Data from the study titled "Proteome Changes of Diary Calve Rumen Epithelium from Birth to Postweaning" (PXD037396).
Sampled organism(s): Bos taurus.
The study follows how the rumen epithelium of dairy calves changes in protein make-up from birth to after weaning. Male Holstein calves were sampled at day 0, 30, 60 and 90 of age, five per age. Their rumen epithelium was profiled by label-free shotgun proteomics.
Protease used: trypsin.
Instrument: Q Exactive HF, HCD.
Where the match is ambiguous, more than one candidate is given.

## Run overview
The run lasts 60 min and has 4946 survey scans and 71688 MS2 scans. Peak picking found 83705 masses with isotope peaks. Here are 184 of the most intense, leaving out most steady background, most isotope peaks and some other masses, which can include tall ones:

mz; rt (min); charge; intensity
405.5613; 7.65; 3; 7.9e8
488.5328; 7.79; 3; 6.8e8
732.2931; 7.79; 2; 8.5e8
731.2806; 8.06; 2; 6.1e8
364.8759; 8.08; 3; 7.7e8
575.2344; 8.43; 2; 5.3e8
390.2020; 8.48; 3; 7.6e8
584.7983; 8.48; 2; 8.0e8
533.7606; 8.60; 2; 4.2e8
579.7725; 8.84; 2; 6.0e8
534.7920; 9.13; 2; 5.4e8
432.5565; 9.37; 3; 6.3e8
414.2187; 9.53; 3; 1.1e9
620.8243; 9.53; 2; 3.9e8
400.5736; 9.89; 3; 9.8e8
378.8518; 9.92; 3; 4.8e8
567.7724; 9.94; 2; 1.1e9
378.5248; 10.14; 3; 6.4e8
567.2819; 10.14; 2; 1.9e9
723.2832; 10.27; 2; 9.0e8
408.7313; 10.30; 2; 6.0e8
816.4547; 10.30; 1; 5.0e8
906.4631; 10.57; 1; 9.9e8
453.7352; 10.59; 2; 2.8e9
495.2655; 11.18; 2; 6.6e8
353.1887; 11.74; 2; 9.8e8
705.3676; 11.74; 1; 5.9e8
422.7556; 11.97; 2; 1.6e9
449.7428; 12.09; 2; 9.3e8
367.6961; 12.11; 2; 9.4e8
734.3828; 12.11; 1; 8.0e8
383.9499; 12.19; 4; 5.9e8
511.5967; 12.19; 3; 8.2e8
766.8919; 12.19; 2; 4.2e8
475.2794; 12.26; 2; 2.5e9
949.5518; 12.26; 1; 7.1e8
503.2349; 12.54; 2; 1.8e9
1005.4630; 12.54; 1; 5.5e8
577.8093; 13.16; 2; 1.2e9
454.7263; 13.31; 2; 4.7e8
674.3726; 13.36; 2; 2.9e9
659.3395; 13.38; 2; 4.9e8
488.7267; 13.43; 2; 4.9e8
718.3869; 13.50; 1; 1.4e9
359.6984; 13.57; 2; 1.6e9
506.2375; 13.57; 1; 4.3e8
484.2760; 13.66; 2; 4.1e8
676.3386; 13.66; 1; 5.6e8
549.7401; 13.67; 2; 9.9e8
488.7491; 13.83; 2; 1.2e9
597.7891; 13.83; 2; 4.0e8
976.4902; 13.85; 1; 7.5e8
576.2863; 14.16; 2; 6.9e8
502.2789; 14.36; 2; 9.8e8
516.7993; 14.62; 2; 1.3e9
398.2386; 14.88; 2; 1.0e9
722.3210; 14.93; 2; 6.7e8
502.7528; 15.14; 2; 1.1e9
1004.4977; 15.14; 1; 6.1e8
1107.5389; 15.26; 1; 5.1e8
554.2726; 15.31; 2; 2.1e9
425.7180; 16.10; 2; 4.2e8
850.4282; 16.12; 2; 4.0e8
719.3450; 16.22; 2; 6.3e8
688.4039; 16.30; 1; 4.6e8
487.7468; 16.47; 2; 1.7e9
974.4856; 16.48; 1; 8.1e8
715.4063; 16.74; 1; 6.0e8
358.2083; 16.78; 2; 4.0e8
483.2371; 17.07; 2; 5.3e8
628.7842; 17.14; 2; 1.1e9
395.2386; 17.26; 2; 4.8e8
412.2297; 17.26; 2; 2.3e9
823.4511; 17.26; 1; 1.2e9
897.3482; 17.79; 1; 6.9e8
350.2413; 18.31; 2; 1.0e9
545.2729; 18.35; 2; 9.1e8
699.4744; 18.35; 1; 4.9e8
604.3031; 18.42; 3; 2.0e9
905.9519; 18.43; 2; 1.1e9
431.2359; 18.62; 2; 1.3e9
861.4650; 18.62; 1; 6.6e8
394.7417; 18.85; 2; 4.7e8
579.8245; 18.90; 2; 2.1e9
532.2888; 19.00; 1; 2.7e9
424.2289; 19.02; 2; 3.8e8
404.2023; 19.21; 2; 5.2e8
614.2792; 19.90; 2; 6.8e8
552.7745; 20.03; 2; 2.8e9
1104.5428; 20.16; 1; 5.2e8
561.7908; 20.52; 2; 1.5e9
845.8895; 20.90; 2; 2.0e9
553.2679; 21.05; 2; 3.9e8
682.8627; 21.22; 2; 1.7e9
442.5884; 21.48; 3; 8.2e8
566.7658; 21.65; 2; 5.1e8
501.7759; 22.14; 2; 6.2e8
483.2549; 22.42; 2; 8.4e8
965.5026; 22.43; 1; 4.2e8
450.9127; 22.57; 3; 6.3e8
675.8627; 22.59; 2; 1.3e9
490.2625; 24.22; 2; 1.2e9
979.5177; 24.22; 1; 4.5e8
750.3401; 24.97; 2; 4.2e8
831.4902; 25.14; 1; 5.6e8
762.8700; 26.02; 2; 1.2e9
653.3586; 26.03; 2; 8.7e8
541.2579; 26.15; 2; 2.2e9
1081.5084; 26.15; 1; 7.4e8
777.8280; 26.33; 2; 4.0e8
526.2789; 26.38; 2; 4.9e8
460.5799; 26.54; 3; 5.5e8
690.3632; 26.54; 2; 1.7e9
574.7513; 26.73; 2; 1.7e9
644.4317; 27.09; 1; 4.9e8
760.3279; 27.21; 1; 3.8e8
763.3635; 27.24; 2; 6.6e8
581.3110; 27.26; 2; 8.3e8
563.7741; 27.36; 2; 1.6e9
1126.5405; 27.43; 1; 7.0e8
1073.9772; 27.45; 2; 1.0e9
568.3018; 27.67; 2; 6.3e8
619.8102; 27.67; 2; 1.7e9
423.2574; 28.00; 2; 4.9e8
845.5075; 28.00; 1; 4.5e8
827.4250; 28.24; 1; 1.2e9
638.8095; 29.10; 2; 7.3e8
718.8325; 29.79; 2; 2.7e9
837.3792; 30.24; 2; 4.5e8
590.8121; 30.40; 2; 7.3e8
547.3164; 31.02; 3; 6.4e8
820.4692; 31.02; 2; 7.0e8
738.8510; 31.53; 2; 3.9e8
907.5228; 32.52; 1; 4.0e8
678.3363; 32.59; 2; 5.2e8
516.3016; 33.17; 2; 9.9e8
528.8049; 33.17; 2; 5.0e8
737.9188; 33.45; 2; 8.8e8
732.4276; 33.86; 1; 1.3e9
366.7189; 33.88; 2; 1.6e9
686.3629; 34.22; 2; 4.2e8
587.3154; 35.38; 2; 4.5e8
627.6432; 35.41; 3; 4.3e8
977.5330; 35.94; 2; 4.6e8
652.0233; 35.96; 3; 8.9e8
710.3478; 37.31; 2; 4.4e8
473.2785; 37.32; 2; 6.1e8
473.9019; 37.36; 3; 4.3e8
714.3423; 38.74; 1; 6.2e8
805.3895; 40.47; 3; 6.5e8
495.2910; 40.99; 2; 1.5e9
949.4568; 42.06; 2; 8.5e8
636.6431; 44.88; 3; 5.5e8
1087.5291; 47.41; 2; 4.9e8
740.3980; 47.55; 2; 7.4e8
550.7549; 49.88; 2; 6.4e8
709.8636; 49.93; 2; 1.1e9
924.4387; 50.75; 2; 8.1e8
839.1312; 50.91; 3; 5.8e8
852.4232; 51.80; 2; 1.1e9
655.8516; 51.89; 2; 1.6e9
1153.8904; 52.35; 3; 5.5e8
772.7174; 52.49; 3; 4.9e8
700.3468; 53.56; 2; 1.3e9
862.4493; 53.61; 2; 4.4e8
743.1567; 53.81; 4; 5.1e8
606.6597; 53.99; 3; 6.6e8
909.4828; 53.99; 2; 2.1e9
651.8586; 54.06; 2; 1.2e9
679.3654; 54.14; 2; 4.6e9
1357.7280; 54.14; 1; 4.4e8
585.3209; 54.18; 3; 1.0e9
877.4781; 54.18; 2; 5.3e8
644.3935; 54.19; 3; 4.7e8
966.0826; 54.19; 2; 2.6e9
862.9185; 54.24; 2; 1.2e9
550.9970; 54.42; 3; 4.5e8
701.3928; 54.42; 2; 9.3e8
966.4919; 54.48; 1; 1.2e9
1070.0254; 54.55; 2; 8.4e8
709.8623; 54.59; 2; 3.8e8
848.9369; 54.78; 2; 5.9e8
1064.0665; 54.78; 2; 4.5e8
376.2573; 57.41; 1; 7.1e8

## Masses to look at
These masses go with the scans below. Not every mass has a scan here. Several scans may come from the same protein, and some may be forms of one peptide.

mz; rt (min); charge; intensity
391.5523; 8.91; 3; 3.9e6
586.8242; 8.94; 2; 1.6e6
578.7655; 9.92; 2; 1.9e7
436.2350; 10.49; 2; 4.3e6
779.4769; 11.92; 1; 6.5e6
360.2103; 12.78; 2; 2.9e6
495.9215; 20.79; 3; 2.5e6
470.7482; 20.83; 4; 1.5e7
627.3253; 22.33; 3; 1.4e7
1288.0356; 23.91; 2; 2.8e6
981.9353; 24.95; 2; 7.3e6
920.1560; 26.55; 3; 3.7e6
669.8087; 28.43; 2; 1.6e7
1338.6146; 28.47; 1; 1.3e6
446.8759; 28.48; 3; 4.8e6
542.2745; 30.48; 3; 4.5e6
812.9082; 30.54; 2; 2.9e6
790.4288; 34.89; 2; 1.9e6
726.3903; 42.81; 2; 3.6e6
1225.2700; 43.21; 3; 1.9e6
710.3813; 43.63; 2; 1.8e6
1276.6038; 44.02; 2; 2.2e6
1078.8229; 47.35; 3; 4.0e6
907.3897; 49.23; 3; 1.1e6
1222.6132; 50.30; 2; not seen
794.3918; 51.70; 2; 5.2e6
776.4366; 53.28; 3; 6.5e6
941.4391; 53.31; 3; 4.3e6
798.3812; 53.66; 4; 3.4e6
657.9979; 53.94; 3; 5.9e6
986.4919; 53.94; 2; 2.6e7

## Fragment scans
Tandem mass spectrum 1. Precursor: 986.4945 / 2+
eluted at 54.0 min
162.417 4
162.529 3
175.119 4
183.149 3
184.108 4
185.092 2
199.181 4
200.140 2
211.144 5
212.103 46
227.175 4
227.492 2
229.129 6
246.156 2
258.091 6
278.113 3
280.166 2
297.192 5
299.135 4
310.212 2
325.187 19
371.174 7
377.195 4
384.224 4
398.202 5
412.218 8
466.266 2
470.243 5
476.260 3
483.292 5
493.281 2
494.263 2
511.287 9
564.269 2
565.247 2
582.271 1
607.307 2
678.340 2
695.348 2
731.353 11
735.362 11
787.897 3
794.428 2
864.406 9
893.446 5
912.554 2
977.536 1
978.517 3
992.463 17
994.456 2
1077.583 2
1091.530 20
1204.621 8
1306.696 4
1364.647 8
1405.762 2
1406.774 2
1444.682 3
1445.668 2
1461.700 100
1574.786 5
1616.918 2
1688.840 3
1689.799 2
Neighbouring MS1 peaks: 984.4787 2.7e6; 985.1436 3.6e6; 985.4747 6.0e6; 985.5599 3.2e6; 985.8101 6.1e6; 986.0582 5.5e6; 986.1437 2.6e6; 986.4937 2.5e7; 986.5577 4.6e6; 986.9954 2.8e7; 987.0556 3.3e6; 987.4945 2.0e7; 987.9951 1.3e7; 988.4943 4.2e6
Proposed peptides:
  VSPNLPC(cam)IVQEGAMVMAR (prob. 0.99)
From: Pyrroline-5-carboxylate reductase 3 (PYCR3, Q58D08)
Interpreted peaks: y1 at 175.12; internal-LP-CO at 183.15; internal-PN-CO at 184.11; internal-SP at 185.09; internal-LP at 211.14; internal-PN at 212.10; y2-NH3 at 229.13; y2 at 246.16; internal-PC(cam) at 258.09; internal-SPN at 299.14; internal-PNL at 325.19; internal-LPC(cam) at 371.17; y3 at 377.20; b4 at 398.20; internal-SPNL at 412.22; internal-PC(cam)IV at 470.24; y4 at 476.26; a5 at 483.29; b5-H2O at 493.28; b5-NH3 at 494.26; b5 at 511.29; internal-PNLPC(cam) at 582.27; y5 at 607.31; y6 at 678.34; y13++ at 731.35; y7 at 735.36; y14++ at 787.90; y8 at 864.41; y16++ at 893.45; y9 at 992.46; y10 at 1091.53; y11 at 1204.62; y12 at 1364.65; y13-NH3 at 1444.68; y13 at 1461.70; y14 at 1574.79; y15 at 1688.84

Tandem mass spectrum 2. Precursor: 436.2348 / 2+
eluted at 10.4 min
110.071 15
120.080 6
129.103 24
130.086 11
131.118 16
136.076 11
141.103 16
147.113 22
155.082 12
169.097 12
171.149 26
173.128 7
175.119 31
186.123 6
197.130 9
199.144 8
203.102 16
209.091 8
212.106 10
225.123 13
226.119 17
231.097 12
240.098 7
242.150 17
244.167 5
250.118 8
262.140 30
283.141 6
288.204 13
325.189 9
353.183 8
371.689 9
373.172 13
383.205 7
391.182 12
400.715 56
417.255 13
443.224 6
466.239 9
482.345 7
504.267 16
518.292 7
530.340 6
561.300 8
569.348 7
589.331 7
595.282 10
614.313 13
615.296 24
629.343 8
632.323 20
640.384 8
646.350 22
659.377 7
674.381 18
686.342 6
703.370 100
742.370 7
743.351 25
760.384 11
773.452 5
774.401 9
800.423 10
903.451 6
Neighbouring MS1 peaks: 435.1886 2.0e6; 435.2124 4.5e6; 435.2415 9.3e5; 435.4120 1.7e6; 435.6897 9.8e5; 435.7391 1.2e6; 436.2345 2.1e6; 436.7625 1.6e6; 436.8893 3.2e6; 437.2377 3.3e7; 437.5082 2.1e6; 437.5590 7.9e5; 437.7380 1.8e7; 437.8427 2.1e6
Proposed peptides:
  APGGATELR (prob. 0.99)
From: Aminopeptidase B (RNPEP, G3X743)
Interpreted peaks: a2 at 141.10; b2 at 169.10; y1 at 175.12; b3 at 226.12; b4 at 283.14; y2 at 288.20; y8++ at 400.72; y4 at 518.29; y5 at 589.33; y6 at 646.35; y7-NH3 at 686.34; y7 at 703.37; y8 at 800.42

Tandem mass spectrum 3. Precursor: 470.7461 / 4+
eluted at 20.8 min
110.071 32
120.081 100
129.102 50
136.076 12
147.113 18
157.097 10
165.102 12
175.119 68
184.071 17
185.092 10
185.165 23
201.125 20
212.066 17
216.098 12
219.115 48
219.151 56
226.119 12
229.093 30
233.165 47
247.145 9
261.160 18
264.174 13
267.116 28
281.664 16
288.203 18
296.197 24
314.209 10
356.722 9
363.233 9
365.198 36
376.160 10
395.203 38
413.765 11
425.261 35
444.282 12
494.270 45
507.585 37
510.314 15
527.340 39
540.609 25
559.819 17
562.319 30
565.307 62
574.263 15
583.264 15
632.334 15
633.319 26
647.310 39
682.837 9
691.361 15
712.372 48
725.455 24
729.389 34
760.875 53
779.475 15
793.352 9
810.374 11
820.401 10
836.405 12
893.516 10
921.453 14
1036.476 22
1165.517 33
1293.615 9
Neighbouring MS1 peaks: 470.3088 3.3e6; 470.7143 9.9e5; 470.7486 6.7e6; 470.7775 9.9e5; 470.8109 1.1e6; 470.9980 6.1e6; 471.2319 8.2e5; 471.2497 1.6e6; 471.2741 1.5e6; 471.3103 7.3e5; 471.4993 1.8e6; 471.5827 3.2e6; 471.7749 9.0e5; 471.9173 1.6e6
Proposed peptides:
  LFVGGIKEDTEEHHLR (prob. 0.50)
  IFVGGIKEDTEEHHLR (prob. 0.50)
I/L variants: identical fragment masses.
From: Heterogeneous nuclear ribonucleoprotein A1 (HNRNPA1, P09867) (or a close relative)
Interpreted peaks under the best match: imm. H at 110.07; imm. F at 120.08; internal-VG-CO at 129.10; internal-VG at 157.10; y1 at 175.12; a2 at 233.17; internal-FV at 247.15; b2 at 261.16; y4++ at 281.66; y2 at 288.20; y3 at 425.26; y13+++ at 507.59; y14+++ at 540.61; y4 at 562.32; y9-H2O++ at 574.26; y9++ at 583.26; y10++ at 647.31; y5 at 691.36; y13++ at 760.88; y6 at 820.40; y7 at 921.45; y8 at 1036.48; y9 at 1165.52; y10 at 1293.62
Likely interfering peptide: NNFAVGYR/2 at m/z 470.73, with b2 at 229.09; b3 at 376.16; y3 at 395.20; y4 at 494.27; y5 at 565.31; y6 at 712.37

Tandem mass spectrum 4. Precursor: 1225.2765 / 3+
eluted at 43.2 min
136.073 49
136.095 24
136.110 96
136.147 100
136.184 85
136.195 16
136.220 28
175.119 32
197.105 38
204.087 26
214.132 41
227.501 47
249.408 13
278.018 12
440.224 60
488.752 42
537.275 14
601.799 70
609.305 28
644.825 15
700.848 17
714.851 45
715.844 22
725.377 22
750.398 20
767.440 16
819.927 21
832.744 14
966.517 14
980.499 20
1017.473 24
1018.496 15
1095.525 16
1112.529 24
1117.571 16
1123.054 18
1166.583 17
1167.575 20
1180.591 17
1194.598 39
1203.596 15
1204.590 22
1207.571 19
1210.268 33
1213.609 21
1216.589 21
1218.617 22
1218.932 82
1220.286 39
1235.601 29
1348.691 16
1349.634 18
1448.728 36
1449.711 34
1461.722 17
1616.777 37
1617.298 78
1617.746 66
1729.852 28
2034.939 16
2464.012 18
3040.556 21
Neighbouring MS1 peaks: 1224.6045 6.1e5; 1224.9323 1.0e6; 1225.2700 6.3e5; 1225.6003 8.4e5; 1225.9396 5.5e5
Proposed peptides:
  GRPEPGRPEPEPEPLPVC(cam)TQPFSHYGQALC(cam)LR with an M+2 precursor (prob. 0.90)
From: Aminopeptidase B (RNPEP, G3X743)
Interpreted peaks: imm. Y at 136.07; y1 at 175.12; b2-NH3 at 197.11; b2 at 214.13; b4 at 440.22; b9++ at 488.75; b5 at 537.28; b11++ at 601.80; b13++ at 714.85; y12-H2O++ at 715.84; b7 at 750.40; b15++ at 819.93; y8 at 980.50; y17++ at 1017.47; b20++ at 1112.53; y9 at 1117.57; y10 at 1204.59; precursor-H2O+++ at 1218.62; precursor-NH3+++ at 1218.93; y21++ at 1235.60; y12 at 1448.73; y25++ at 1461.72; y28++ at 1616.78; y30++ at 1729.85

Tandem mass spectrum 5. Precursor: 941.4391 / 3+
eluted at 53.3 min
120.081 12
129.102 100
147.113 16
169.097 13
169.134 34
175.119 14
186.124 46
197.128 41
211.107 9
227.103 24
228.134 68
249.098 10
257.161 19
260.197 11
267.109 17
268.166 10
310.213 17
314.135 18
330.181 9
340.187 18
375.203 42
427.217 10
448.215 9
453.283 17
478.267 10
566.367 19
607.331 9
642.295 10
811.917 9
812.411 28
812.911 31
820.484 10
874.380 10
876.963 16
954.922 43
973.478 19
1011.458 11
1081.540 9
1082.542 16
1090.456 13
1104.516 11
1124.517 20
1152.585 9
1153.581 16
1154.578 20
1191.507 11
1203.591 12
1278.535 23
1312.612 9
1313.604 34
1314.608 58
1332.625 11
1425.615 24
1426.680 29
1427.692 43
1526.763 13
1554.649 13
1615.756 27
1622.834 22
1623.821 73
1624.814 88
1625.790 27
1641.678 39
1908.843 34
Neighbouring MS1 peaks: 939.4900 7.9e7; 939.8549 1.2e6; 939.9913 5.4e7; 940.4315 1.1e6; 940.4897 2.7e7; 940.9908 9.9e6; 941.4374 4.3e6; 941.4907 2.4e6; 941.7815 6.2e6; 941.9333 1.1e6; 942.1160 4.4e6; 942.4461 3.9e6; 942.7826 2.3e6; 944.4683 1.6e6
Proposed peptides:
  LNFLSPELPAVSEFSTSETMGHSADR (prob. 0.90)
From: Trifunctional enzyme subunit beta, mitochondrial (HADHB, O46629)
Interpreted peaks: imm. F at 120.08; y1 at 175.12; b2-NH3 at 211.11; b2 at 228.13; internal-PAV at 268.17; internal-SPE at 314.14; internal-PEL at 340.19; b3 at 375.20; internal-LSPE at 427.22; y4 at 448.22; y6 at 642.30; y8 at 874.38; y18++ at 954.92; y19++ at 1011.46; y10 at 1090.46; y21++ at 1124.52; y11 at 1191.51; y12 at 1278.54; y13 at 1425.62; y14 at 1554.65; y15 at 1641.68; y18 at 1908.84

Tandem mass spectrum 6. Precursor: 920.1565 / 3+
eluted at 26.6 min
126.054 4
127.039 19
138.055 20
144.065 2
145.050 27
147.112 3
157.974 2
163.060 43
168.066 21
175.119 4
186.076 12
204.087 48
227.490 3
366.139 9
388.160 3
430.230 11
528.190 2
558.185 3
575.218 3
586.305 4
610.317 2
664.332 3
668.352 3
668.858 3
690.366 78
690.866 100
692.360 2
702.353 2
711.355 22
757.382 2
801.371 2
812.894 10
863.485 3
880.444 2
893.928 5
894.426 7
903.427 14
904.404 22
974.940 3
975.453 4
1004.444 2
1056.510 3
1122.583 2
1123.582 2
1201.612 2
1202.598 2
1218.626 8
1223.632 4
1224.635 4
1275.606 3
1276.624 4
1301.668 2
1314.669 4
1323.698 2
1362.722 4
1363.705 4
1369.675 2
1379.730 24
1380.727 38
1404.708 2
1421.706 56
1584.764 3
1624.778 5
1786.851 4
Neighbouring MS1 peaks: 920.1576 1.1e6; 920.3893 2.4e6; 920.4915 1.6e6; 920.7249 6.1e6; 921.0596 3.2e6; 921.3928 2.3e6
Proposed peptides: no reliable match

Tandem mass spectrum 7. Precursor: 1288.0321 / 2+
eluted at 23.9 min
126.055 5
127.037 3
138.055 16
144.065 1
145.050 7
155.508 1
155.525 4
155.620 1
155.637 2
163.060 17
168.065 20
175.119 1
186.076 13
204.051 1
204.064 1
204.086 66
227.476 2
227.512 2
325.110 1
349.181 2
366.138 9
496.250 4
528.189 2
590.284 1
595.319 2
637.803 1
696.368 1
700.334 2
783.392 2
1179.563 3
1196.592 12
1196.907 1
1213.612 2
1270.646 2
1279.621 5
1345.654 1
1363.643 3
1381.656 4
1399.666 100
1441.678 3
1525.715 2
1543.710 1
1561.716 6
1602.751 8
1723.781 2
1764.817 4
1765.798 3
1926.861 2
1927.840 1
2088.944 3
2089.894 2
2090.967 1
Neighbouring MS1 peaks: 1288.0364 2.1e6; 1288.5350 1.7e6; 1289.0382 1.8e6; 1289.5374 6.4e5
Proposed peptides:
  GELN(HexNAc2Hex6)STVFSSR (prob. 0.90)
From: Prenylcysteine oxidase 1 (PCYOX1, F1N2K1)
Interpreted peaks: HexNAc fragment oxonium at 138.06; HexNAc fragment oxonium at 144.07; HexNAc-2H2O oxonium at 168.07; y1 at 175.12; HexNAc-H2O oxonium at 186.08; HexNAc oxonium at 204.09; y3 at 349.18; HexHexNAc oxonium at 366.14; y4 at 496.25; Hex2HexNAc oxonium at 528.19; y5 at 595.32; y6 at 696.37; Y1++ at 700.33; y7 at 783.39; Y0 at 1196.59; Y1 at 1399.67; Y2 at 1602.75; Y3 at 1764.82; Y4 at 1926.86

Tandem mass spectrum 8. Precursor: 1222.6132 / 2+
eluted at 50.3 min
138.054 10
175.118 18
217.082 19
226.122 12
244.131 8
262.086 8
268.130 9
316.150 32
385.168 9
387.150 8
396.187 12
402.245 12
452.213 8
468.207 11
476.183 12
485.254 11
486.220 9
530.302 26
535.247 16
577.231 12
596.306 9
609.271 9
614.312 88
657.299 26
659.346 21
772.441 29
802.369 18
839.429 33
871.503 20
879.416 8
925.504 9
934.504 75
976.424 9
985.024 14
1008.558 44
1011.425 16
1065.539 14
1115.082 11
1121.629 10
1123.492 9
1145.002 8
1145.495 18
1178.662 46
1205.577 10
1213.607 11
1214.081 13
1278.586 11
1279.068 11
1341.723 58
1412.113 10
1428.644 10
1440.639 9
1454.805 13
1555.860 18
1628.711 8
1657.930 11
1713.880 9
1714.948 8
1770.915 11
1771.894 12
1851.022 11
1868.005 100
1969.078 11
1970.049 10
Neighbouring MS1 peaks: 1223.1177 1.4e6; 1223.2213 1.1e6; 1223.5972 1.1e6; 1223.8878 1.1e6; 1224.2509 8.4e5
Proposed peptides:
  TDVC(cam)TPGGTTIYGLHVLEQGGLR (prob. 0.99)
From: Pyrroline-5-carboxylate reductase 3 (PYCR3, Q58D08)
Interpreted peaks: y1 at 175.12; b2 at 217.08; internal-C(cam)T at 262.09; b3 at 316.15; y4 at 402.25; b4 at 476.18; y5 at 530.30; b5 at 577.23; y6 at 659.35; y7 at 772.44; y8 at 871.50; y18-H2O++ at 925.50; y18++ at 934.50; y19++ at 985.02; y9 at 1008.56; y10 at 1121.63; y11 at 1178.66; precursor-H2O++ at 1213.61; precursor-NH3++ at 1214.08; y12 at 1341.72; y13 at 1454.81; y14 at 1555.86; y18 at 1868.01; y19 at 1969.08

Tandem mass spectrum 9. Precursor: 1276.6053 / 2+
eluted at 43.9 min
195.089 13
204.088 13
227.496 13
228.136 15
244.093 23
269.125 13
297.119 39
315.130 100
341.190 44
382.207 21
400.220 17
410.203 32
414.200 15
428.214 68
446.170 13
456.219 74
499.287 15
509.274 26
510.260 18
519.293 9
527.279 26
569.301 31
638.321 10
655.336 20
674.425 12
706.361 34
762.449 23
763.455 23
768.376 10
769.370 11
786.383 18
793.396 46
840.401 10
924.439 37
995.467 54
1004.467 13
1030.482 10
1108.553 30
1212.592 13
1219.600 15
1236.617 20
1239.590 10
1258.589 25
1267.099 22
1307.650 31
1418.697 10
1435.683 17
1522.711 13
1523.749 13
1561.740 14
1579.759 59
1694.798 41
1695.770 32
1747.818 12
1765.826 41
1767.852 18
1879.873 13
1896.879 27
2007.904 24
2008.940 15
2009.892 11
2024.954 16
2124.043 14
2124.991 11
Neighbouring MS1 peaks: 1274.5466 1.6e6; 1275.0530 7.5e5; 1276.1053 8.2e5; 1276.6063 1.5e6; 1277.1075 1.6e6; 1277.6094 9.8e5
Proposed peptides:
  ENALVQMADGSQAQLAMSHLN(deam)GHK with an M+1 precursor (prob. 0.90)
From: Polypyrimidine tract-binding protein 1 (PTBP1, Q8WN55)
Interpreted peaks: internal-GH at 195.09; internal-VQ at 228.14; b2 at 244.09; b3-H2O at 297.12; b3 at 315.13; y3 at 341.19; a4 at 400.22; b4-H2O at 410.20; b4 at 428.21; internal-QMAD at 446.17; y4 at 456.22; a5 at 499.29; b5-H2O at 509.27; b5-NH3 at 510.26; b5 at 527.28; y5 at 569.30; b6-NH3 at 638.32; b6 at 655.34; y6 at 706.36; b7-H2O at 768.38; b7-NH3 at 769.37; b7 at 786.38; y7 at 793.40; b8-NH3 at 840.40; y8 at 924.44; y9 at 995.47; y19-NH3++ at 1004.47; y10 at 1108.55; y11-NH3 at 1219.60; y11 at 1236.62; precursor-H2O++ at 1267.10; y12 at 1307.65; y13-NH3 at 1418.70; y13 at 1435.68; y15-H2O at 1561.74; y15 at 1579.76; y16 at 1694.80; y17-H2O at 1747.82; y17 at 1765.83; y18-NH3 at 1879.87; y18 at 1896.88; y19-NH3 at 2007.90; y19 at 2024.95

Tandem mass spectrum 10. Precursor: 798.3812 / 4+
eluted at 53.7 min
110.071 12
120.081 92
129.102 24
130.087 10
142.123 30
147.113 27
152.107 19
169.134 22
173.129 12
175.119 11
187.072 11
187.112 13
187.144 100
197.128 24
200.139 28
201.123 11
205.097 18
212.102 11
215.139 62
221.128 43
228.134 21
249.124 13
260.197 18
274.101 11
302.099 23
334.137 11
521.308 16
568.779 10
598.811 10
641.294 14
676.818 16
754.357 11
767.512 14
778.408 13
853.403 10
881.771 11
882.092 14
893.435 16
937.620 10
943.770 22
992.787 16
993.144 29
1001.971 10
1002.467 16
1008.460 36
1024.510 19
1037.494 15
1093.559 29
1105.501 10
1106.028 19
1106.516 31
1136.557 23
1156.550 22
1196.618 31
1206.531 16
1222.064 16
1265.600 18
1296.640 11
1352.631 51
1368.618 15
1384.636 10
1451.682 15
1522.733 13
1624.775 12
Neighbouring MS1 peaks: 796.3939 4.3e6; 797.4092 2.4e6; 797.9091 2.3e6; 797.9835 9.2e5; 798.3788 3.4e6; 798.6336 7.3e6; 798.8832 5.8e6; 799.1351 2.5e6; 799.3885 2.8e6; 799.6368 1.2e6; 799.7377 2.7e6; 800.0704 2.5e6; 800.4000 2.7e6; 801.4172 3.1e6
Proposed peptides:
  LTFGESLMTHAMTFTAVSEKDDQEGGFIK (prob. 0.99)
From: Bleomycin hydrolase (BLMH, A0AAA9S1Z8)
Interpreted peaks: imm. H at 110.07; imm. F at 120.08; y1-H2O at 129.10; y1-NH3 at 130.09; y1 at 147.11; internal-SL-CO at 173.13; internal-GE at 187.07; a2 at 187.14; b2-H2O at 197.13; internal-SL at 201.12; internal-FG at 205.10; b2 at 215.14; internal-TF-CO at 221.13; internal-TF at 249.12; y2 at 260.20; internal-GES at 274.10; internal-FGE at 334.14; y5 at 521.31; y10++ at 568.78; y12++ at 676.82; y7 at 778.41; y8 at 893.44; y26+++ at 943.77; y27+++ at 992.79; y18++ at 1001.97; y18++ M+1 at 1002.47; y9 at 1008.46; y19++ at 1037.49; y20++ at 1106.03; y10 at 1136.56; y21++ at 1156.55; y22++ at 1222.06; y11 at 1265.60; y12 at 1352.63; y13 at 1451.68; y14 at 1522.73

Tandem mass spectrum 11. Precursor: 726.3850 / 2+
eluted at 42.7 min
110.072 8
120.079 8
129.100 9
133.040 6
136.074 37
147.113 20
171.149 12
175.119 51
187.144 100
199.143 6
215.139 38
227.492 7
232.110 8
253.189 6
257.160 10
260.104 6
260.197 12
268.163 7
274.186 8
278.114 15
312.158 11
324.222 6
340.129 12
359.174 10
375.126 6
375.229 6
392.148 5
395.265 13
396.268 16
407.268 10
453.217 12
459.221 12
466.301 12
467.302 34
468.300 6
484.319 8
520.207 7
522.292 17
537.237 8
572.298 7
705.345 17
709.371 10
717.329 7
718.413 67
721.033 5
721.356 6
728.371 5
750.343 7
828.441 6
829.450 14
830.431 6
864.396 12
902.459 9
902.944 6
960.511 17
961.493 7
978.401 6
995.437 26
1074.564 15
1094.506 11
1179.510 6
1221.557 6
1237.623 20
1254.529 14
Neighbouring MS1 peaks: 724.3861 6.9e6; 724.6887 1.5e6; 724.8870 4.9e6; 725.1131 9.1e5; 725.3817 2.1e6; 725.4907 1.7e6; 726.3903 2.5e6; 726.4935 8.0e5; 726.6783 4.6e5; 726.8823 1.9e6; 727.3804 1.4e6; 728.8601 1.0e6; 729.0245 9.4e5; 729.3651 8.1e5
Proposed peptides:
  TLYNNQPVDFLK (prob. 0.90)
From: Bleomycin hydrolase (BLMH, A0AAA9S1Z8)
Interpreted peaks: imm. F at 120.08; imm. Y at 136.07; y1 at 147.11; a2 at 187.14; b2 at 215.14; y2 at 260.20; internal-YN at 278.11; y3 at 407.27; internal-PVDF at 459.22; y4 at 522.29; y6 at 718.41; y7-NH3 at 829.45; y8 at 960.51; y9 at 1074.56; y10 at 1237.62

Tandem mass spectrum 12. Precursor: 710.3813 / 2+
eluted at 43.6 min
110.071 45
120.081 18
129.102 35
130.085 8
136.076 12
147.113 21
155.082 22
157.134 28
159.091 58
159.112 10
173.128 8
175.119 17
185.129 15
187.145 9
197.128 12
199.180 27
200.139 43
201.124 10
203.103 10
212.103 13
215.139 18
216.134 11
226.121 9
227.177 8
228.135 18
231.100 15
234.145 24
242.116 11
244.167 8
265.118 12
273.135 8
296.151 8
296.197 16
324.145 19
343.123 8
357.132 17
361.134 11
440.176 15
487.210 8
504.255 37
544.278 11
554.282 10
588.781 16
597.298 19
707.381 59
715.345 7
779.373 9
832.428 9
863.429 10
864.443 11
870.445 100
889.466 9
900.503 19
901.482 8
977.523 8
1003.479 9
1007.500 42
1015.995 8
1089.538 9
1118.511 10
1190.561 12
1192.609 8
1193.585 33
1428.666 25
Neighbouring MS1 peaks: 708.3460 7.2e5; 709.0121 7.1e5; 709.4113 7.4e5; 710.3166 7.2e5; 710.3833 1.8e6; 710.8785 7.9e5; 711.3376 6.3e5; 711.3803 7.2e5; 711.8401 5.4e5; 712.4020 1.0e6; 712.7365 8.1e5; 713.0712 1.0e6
Proposed peptides:
  LIWHYGFQSLR (prob. 0.99)
From: Prenylcysteine oxidase 1 (PCYOX1, F1N2K1)
Interpreted peaks: imm. H at 110.07; imm. F at 120.08; imm. Y at 136.08; imm. W at 159.09; internal-SL-CO at 173.13; y1 at 175.12; a2 at 199.18; internal-SL at 201.12; b2 at 227.18; internal-WH-CO at 296.15; internal-WH at 324.15; internal-WHY at 487.21; y8++ at 504.26; y9-NH3++ at 588.78; y9++ at 597.30; y6 at 707.38; y7 at 870.45; y8 at 1007.50; y9 at 1193.59

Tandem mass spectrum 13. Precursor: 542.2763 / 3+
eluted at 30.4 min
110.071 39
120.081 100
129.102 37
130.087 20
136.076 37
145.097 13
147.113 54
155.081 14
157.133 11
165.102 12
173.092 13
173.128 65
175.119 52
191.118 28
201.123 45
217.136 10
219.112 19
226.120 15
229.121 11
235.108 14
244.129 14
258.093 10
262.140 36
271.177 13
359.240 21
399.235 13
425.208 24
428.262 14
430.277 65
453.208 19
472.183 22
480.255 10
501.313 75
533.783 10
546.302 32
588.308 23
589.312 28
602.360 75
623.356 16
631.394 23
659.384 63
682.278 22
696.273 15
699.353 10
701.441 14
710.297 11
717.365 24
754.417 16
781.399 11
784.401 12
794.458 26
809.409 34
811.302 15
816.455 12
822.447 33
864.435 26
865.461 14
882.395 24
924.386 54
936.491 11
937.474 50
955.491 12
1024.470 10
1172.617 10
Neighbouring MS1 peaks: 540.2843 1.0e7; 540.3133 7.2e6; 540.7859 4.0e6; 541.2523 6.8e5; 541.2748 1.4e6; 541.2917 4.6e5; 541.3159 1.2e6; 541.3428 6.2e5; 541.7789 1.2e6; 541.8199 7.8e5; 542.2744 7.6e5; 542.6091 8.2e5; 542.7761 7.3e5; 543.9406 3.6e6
Proposed peptides:
  LDSHPC(cam)VDVTAAALR (prob. 0.99)
From: Aminopeptidase B (RNPEP, G3X743)
Interpreted peaks: imm. H at 110.07; y1 at 175.12; a2 at 201.12; internal-TAA-H2O at 226.12; b2 at 229.12; internal-TAA at 244.13; y2-NH3 at 271.18; y3 at 359.24; y4 at 430.28; b4 at 453.21; internal-PC(cam)VD at 472.18; y5 at 501.31; y6 at 602.36; b6 at 710.30; y8 at 816.46; b8 at 924.39; y11 at 1172.62

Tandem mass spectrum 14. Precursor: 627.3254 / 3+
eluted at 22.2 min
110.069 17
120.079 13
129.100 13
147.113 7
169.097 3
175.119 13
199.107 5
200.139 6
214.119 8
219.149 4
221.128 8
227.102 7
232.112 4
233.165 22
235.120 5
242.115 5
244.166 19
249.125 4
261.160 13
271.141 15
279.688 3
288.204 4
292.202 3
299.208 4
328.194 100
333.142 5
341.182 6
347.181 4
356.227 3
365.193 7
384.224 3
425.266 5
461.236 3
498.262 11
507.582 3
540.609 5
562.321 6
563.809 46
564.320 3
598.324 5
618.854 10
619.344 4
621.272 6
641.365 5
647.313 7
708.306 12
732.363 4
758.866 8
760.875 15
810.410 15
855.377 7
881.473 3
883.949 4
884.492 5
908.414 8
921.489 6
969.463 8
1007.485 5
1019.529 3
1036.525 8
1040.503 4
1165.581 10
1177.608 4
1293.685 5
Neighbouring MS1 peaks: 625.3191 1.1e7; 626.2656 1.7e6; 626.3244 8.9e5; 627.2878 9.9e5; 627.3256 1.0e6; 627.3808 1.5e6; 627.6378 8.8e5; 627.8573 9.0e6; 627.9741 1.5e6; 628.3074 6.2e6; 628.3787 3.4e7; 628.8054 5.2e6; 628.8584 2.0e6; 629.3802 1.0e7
Proposed peptides:
  LFVGGIKEDTEEHHLR (prob. 0.50)
  IFVGGIKEDTEEHHLR (prob. 0.50)
I/L variants: identical fragment masses.
From: Heterogeneous nuclear ribonucleoprotein A1 (HNRNPA1, P09867) (or a close relative)
Interpreted peaks under the best match: imm. H at 110.07; imm. F at 120.08; y1 at 175.12; internal-VGG at 214.12; a2 at 233.17; b2 at 261.16; y2 at 288.20; internal-GIK at 299.21; internal-GGIK at 356.23; y3 at 425.27; y7++ at 461.24; y14+++ at 540.61; y4 at 562.32; y10++ at 647.31; y12++ at 732.36; y13++ at 760.88; y14++ at 810.41; y15++ at 883.95

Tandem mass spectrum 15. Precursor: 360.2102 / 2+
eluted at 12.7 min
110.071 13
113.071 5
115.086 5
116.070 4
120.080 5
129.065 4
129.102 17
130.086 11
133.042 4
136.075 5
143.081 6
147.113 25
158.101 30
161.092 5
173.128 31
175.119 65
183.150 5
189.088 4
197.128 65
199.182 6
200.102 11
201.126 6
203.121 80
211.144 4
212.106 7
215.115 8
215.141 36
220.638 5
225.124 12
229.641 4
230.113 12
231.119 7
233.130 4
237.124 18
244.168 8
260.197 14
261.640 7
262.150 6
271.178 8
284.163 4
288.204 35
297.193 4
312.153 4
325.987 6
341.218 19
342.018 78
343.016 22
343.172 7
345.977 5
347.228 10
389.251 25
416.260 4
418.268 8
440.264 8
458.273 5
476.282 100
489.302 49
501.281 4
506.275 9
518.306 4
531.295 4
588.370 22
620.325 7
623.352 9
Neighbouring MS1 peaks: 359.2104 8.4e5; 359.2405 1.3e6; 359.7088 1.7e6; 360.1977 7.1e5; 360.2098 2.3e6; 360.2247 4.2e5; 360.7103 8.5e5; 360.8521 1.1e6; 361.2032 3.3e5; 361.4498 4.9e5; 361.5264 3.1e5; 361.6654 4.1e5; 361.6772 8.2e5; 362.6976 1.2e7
Proposed peptides:
  MVAASIK (prob. 0.99)
From: Bleomycin hydrolase (BLMH, A0AAA9S1Z8)
Interpreted peaks: y1-H2O at 129.10; y1-NH3 at 130.09; y1 at 147.11; y4-NH3++ at 201.13; a2 at 203.12; internal-AAS at 230.11; b2 at 231.12; y2 at 260.20; y3 at 347.23; y4 at 418.27; y5 at 489.30; y6 at 588.37

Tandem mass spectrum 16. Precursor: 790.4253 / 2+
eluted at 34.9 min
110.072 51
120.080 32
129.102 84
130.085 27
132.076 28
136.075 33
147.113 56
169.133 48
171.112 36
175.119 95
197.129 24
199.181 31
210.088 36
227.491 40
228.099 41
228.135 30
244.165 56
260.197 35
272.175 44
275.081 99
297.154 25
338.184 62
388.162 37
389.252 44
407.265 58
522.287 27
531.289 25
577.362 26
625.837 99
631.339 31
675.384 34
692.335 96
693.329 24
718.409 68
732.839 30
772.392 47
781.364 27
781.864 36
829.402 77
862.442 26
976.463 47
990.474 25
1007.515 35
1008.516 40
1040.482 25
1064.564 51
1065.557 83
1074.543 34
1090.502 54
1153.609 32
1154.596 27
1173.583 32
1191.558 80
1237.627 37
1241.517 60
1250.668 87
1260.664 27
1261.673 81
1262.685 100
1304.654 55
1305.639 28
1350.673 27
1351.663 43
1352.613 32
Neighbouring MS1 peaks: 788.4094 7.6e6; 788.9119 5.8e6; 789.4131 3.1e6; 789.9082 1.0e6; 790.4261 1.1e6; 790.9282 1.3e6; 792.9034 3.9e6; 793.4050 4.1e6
Relative to scan 11, this peptide measures about 128.08 Da heavier. Recurring here: that scan's y1, y2, y3, y4, y6, y9 and y10.
Proposed peptides:
  KTLYNNQPVDFLK (prob. 0.99)
From: Bleomycin hydrolase (BLMH, A0AAA9S1Z8)
Interpreted peaks: imm. F at 120.08; y1-H2O at 129.10; y1-NH3 at 130.09; imm. Y at 136.08; y1 at 147.11; y2 at 260.20; y3-H2O at 389.25; y3 at 407.27; y4 at 522.29; y6 at 718.41; b7 at 862.44; y9 at 1074.54; b10 at 1173.58; y10 at 1237.63

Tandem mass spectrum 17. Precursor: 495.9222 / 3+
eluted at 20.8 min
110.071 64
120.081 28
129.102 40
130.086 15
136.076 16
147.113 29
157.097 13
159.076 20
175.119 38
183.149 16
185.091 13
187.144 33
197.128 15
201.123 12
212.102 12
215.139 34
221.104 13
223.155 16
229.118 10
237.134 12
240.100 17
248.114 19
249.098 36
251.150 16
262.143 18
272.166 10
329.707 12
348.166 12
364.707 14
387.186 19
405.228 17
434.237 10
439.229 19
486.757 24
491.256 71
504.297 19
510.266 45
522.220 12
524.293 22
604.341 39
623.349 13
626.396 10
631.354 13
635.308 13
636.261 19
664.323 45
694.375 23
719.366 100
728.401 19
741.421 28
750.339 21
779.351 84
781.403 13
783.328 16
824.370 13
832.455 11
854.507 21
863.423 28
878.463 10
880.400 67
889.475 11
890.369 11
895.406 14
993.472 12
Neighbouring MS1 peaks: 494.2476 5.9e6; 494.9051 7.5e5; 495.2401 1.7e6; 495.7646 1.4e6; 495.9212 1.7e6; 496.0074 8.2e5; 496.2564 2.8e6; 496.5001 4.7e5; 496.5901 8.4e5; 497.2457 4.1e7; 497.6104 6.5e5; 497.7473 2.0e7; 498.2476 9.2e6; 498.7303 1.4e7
Proposed peptides:
  QHVKPLFNMEDK (prob. 0.99)
From: Bleomycin hydrolase (BLMH, A0AAA9S1Z8)
Interpreted peaks: imm. H at 110.07; imm. F at 120.08; y1-H2O at 129.10; y1-NH3 at 130.09; y1 at 147.11; b2-H2O at 248.11; b2-NH3 at 249.10; y2 at 262.14; b3-NH3 at 348.17; y4 at 522.22; y5 at 636.26; y6 at 783.33; y8 at 993.47
Likely interfering peptide: TGIDLGTTGR/2 at m/z 495.77, with b2 at 159.08; y1 at 175.12; b4 at 387.19; y4 at 434.24; y5 at 491.26; y6 at 604.34; y7 at 719.37; y8 at 832.46; y9 at 889.48

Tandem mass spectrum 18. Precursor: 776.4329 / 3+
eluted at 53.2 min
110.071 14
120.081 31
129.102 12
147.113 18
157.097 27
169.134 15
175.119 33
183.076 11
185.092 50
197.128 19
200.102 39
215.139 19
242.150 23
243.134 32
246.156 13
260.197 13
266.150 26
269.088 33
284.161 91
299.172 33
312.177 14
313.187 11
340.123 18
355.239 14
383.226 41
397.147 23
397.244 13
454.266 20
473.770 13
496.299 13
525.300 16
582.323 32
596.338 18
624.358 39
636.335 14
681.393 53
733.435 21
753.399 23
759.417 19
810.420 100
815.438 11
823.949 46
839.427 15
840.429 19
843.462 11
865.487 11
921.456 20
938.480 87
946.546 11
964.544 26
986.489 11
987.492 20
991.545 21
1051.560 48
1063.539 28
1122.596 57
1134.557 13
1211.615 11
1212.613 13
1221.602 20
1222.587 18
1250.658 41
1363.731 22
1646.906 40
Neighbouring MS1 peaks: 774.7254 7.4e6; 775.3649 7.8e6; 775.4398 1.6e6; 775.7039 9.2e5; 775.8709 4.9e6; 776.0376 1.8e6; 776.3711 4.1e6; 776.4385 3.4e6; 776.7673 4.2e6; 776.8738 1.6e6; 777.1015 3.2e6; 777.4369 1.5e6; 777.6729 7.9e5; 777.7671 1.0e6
Proposed peptides:
  SPVVAQVPSVLQALQGEGALAHR (prob. 0.99)
From: Pyrroline-5-carboxylate reductase 3 (PYCR3, Q58D08)
Interpreted peaks: imm. H at 110.07; a2 at 157.10; internal-PV-CO at 169.13; y1 at 175.12; b2 at 185.09; internal-PV at 197.13; internal-AQ at 200.10; internal-LQ at 242.15; b3-H2O at 266.15; b3 at 284.16; internal-VAQ at 299.17; y2 at 312.18; internal-LQA at 313.19; b4 at 383.23; internal-PSVL at 397.24; b5 at 454.27; y4 at 496.30; internal-PSVLQ at 525.30; b6 at 582.32; internal-PSVLQA at 596.34; y6 at 624.36; b7 at 681.39; y7 at 753.40; y8 at 810.42; y16-NH3++ at 815.44; y16++ at 823.95; y9-NH3 at 921.46; y9 at 938.48; b10 at 964.54; y10 at 1051.56; y11 at 1122.60; y12 at 1250.66; y13 at 1363.73; y16 at 1646.91

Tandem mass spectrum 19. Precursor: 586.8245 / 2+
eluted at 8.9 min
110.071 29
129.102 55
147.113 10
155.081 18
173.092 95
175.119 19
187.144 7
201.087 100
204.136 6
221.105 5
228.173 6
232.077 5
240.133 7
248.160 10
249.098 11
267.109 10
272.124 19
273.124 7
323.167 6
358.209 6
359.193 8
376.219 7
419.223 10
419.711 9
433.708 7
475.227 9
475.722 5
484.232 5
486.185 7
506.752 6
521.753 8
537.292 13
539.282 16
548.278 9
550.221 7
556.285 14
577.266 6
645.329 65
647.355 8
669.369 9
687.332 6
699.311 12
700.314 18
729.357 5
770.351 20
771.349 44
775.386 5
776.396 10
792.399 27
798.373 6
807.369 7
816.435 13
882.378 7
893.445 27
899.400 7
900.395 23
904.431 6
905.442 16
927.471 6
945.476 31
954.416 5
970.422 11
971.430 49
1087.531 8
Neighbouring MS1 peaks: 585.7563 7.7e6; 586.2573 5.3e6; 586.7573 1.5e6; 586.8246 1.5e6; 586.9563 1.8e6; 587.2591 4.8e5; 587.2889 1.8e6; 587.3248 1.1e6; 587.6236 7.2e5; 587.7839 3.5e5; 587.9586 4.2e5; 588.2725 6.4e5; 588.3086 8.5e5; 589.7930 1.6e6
Proposed peptides:
  VKEFLHSQGK (prob. 0.90)
From: Aminopeptidase B (RNPEP, G3X743)
Interpreted peaks: imm. H at 110.07; y1-H2O at 129.10; y1 at 147.11; y2 at 204.14; b2 at 228.17; y4 at 419.22; y9++ at 537.29; y5 at 556.29; y6 at 669.37; y7 at 816.44; y8-H2O at 927.47; y8 at 945.48
Likely interfering peptide: AEAEAC(cam)YQTK/2 at m/z 585.76, with b2 at 201.09; y2 at 248.16; b3 at 272.12; y3 at 376.22; y4 at 539.28; y5 at 699.31; y6 at 770.35; y7 at 899.40

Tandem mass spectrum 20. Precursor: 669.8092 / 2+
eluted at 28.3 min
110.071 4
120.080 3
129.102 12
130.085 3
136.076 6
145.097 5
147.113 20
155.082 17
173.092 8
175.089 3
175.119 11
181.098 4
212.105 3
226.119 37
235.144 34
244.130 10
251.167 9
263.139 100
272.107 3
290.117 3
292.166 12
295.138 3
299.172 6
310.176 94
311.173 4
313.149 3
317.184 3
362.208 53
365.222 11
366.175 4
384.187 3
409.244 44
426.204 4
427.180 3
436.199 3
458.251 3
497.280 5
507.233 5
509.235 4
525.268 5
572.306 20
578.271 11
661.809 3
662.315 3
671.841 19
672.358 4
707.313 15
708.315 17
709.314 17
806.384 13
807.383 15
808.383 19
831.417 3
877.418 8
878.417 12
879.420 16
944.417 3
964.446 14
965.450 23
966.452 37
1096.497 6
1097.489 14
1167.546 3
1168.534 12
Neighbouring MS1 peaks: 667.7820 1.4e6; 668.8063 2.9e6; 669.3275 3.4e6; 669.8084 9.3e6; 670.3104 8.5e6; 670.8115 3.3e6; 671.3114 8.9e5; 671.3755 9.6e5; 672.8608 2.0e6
Proposed peptides:
  ATAMSAVEAATC(cam)R (prob. 0.99)
From: Pyrroline-5-carboxylate reductase 3 (PYCR3, Q58D08)
Interpreted peaks: a2 at 145.10; b2-H2O at 155.08; b2 at 173.09; y1 at 175.12; b3-H2O at 226.12; b3 at 244.13; y3 at 436.20; y4 at 507.23; y5 at 578.27; y6 at 707.31; y7 at 806.38; y8 at 877.42; y9 at 964.45

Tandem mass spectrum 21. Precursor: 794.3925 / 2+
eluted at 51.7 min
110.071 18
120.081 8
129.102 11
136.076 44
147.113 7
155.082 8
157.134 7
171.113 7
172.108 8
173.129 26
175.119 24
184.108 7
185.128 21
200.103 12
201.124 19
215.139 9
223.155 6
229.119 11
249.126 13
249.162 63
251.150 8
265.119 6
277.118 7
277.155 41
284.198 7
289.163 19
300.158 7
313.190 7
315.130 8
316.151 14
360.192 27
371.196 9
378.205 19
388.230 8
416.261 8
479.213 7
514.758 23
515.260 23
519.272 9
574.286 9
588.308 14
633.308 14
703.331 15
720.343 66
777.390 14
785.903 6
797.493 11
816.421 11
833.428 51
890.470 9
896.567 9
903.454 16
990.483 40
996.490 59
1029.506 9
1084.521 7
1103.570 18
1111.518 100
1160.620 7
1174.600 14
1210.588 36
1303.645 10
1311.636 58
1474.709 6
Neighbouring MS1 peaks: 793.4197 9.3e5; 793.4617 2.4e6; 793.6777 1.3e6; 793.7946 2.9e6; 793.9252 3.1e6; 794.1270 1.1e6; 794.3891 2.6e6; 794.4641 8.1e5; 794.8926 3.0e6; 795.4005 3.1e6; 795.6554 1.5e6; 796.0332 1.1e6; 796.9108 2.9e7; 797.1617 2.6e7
Proposed peptides:
  LYTVDYLSNMVGGR (prob. 0.99)
From: Bleomycin hydrolase (BLMH, A0AAA9S1Z8)
Interpreted peaks: imm. Y at 136.08; internal-TV-CO at 173.13; y1 at 175.12; internal-TV at 201.12; a2 at 249.16; internal-YT at 265.12; b2 at 277.16; y3 at 289.16; internal-TVD at 316.15; b3-H2O at 360.19; b3 at 378.21; y4 at 388.23; internal-YTVD at 479.21; y5 at 519.27; b5-H2O at 574.29; y6 at 633.31; y7 at 720.34; y8 at 833.43; y9 at 996.49; y10 at 1111.52; y11 at 1210.59; y12 at 1311.64; y13 at 1474.71
Likely interfering peptide: LAVEALSSLDGDLAGR/2 at m/z 793.93, with b2 at 185.13; b3 at 284.20; y4 at 416.26; y6 at 588.31; y8 at 816.42; y9 at 903.45; y10 at 990.48; y11 at 1103.57; y12 at 1174.60; y13 at 1303.65

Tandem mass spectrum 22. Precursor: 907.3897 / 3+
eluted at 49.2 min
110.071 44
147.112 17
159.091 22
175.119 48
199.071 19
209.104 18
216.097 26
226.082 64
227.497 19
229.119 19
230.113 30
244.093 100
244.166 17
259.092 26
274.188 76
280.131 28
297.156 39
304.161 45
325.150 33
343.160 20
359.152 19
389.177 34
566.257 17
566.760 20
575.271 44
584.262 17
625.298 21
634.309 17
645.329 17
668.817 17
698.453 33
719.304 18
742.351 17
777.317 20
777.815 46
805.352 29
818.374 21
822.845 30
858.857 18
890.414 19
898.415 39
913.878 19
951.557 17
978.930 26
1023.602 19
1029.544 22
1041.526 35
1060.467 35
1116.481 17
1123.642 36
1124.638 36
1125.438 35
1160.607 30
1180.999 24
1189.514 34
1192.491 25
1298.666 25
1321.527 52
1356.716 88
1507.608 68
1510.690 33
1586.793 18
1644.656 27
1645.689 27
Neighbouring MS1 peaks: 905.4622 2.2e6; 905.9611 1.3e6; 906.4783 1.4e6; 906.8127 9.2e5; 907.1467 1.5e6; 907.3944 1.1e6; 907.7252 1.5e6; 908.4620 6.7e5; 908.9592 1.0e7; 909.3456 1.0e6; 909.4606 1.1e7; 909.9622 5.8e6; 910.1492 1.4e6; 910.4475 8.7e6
Proposed peptides:
  ENVEEYLQAHWEEEEC(cam)QQDVR (prob. 0.99)
From: Enolase-phosphatase E1 (ENOPH1, Q0VD27)
Interpreted peaks: imm. H at 110.07; imm. W at 159.09; y1 at 175.12; internal-AH at 209.10; a2 at 216.10; b2-H2O at 226.08; internal-VE at 229.12; b2 at 244.09; internal-EE at 259.09; y2 at 274.19; b3-H2O at 325.15; b3 at 343.16; y5 at 645.33; y6 at 805.35; y12++ at 822.85; y14-NH3++ at 913.88; y15++ at 978.93; y16++ at 1060.47; y17-NH3++ at 1116.48; y18-NH3++ at 1181.00; y18++ at 1189.51; y9 at 1192.49; y10 at 1321.53; y11 at 1507.61; y12 at 1644.66
Likely interfering peptide: AAAHC(cam)AHVFTTVSQITAIEAQHLLK/3 at m/z 906.47, with y1 at 147.11; b7 at 719.30; b8 at 818.37; y8 at 951.56; y10 at 1123.64

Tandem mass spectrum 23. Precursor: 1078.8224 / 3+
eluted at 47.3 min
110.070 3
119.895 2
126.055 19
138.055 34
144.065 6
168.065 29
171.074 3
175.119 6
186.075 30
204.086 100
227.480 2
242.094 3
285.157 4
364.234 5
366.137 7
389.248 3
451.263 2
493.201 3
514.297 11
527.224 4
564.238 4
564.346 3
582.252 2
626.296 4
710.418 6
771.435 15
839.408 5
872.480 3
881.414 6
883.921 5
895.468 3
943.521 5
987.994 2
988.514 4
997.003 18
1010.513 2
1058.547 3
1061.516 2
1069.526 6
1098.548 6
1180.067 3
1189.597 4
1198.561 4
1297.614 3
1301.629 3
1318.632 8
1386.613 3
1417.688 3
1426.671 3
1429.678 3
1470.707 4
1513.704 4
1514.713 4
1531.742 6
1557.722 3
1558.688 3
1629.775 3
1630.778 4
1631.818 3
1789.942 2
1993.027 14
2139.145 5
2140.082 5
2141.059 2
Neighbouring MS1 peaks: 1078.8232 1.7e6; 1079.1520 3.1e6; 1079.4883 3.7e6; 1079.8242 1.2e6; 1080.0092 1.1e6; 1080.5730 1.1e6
Proposed peptides:
  LLHSLGGDDYLGLFNR, glycosylated (about 1445 Da of glycan, composition uncertain) (prob. 0.90)
From: Prenylcysteine oxidase 1 (PCYOX1, F1N2K1)
Interpreted peaks: imm. H at 110.07; HexNAc fragment oxonium at 138.06; HexNAc fragment oxonium at 144.07; HexNAc-2H2O oxonium at 168.07; y1 at 175.12; HexNAc-H2O oxonium at 186.08; HexNAc oxonium at 204.09; b3 at 364.23; HexHexNAc oxonium at 366.14; b4 at 451.26; b5 at 564.35; Y0++ at 895.47; Y1++ at 997.00; Y2++ at 1098.55; y13 at 1426.67; Y0 at 1789.94; Y1 at 1993.03

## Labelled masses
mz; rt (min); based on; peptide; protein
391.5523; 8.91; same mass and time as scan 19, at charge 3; VKEFLHSQGK; RNPEP
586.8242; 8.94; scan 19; VKEFLHSQGK; RNPEP
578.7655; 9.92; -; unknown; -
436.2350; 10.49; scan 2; APGGATELR; RNPEP
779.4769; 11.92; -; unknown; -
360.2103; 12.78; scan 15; MVAASIK; BLMH
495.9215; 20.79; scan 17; QHVKPLFNMEDK; BLMH
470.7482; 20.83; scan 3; LFVGGIKEDTEEHHLR (I or L uncertain); HNRNPA1 (or a close relative)
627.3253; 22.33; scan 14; LFVGGIKEDTEEHHLR (I or L uncertain); HNRNPA1 (or a close relative)
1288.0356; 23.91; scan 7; GELN(HexNAc2Hex6)STVFSSR; PCYOX1
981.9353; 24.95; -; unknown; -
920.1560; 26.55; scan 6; unknown; -
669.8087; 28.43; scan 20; ATAMSAVEAATC(cam)R; PYCR3
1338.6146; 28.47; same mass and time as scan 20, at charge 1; ATAMSAVEAATC(cam)R; PYCR3
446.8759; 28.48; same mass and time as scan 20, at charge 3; ATAMSAVEAATC(cam)R; PYCR3
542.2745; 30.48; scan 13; LDSHPC(cam)VDVTAAALR; RNPEP
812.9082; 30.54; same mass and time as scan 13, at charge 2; LDSHPC(cam)VDVTAAALR; RNPEP
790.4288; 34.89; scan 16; KTLYNNQPVDFLK; BLMH
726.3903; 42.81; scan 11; TLYNNQPVDFLK; BLMH
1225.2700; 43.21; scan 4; GRPEPGRPEPEPEPLPVC(cam)TQPFSHYGQALC(cam)LR with an M+2 precursor; RNPEP
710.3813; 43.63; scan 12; LIWHYGFQSLR; PCYOX1
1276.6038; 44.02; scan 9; ENALVQMADGSQAQLAMSHLN(deam)GHK with an M+1 precursor; PTBP1
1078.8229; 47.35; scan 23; LLHSLGGDDYLGLFNR plus an N-glycan near 1445 Da; its composition is open; PCYOX1
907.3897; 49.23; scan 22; ENVEEYLQAHWEEEEC(cam)QQDVR; ENOPH1
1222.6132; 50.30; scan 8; TDVC(cam)TPGGTTIYGLHVLEQGGLR; PYCR3
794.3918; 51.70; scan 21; LYTVDYLSNMVGGR; BLMH
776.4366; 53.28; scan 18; SPVVAQVPSVLQALQGEGALAHR; PYCR3
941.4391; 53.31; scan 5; LNFLSPELPAVSEFSTSETMGHSADR; HADHB
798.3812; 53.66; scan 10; LTFGESLMTHAMTFTAVSEKDDQEGGFIK; BLMH
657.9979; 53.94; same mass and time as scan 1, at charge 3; VSPNLPC(cam)IVQEGAMVMAR; PYCR3
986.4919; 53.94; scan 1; VSPNLPC(cam)IVQEGAMVMAR; PYCR3

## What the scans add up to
- Scans 1, 8, 18 and 20: 4 peptides of Pyrroline-5-carboxylate reductase 3 (PYCR3, Q58D08). These scans cover residues 125-142, 234-269 and 278-300 of its 308 residues.
- Scans 2, 4, 13 and 19: 4 peptides of Aminopeptidase B (RNPEP, G3X743). These scans cover residues 67-90, 92-123 and 590-599 of its 649 residues.
- Scans 7, 12 and 23: 3 peptides of Prenylcysteine oxidase 1 (PCYOX1, F1N2K1). These scans cover residues 144-154, 185-200 and 353-363 of its 508 residues.
- Scans 10, 11, 15, 16, 17 and 21: 6 peptides of Bleomycin hydrolase (BLMH, A0AAA9S1Z8). These scans cover residues 269-280, 296-322, 324-330 and 376-404 of its 468 residues.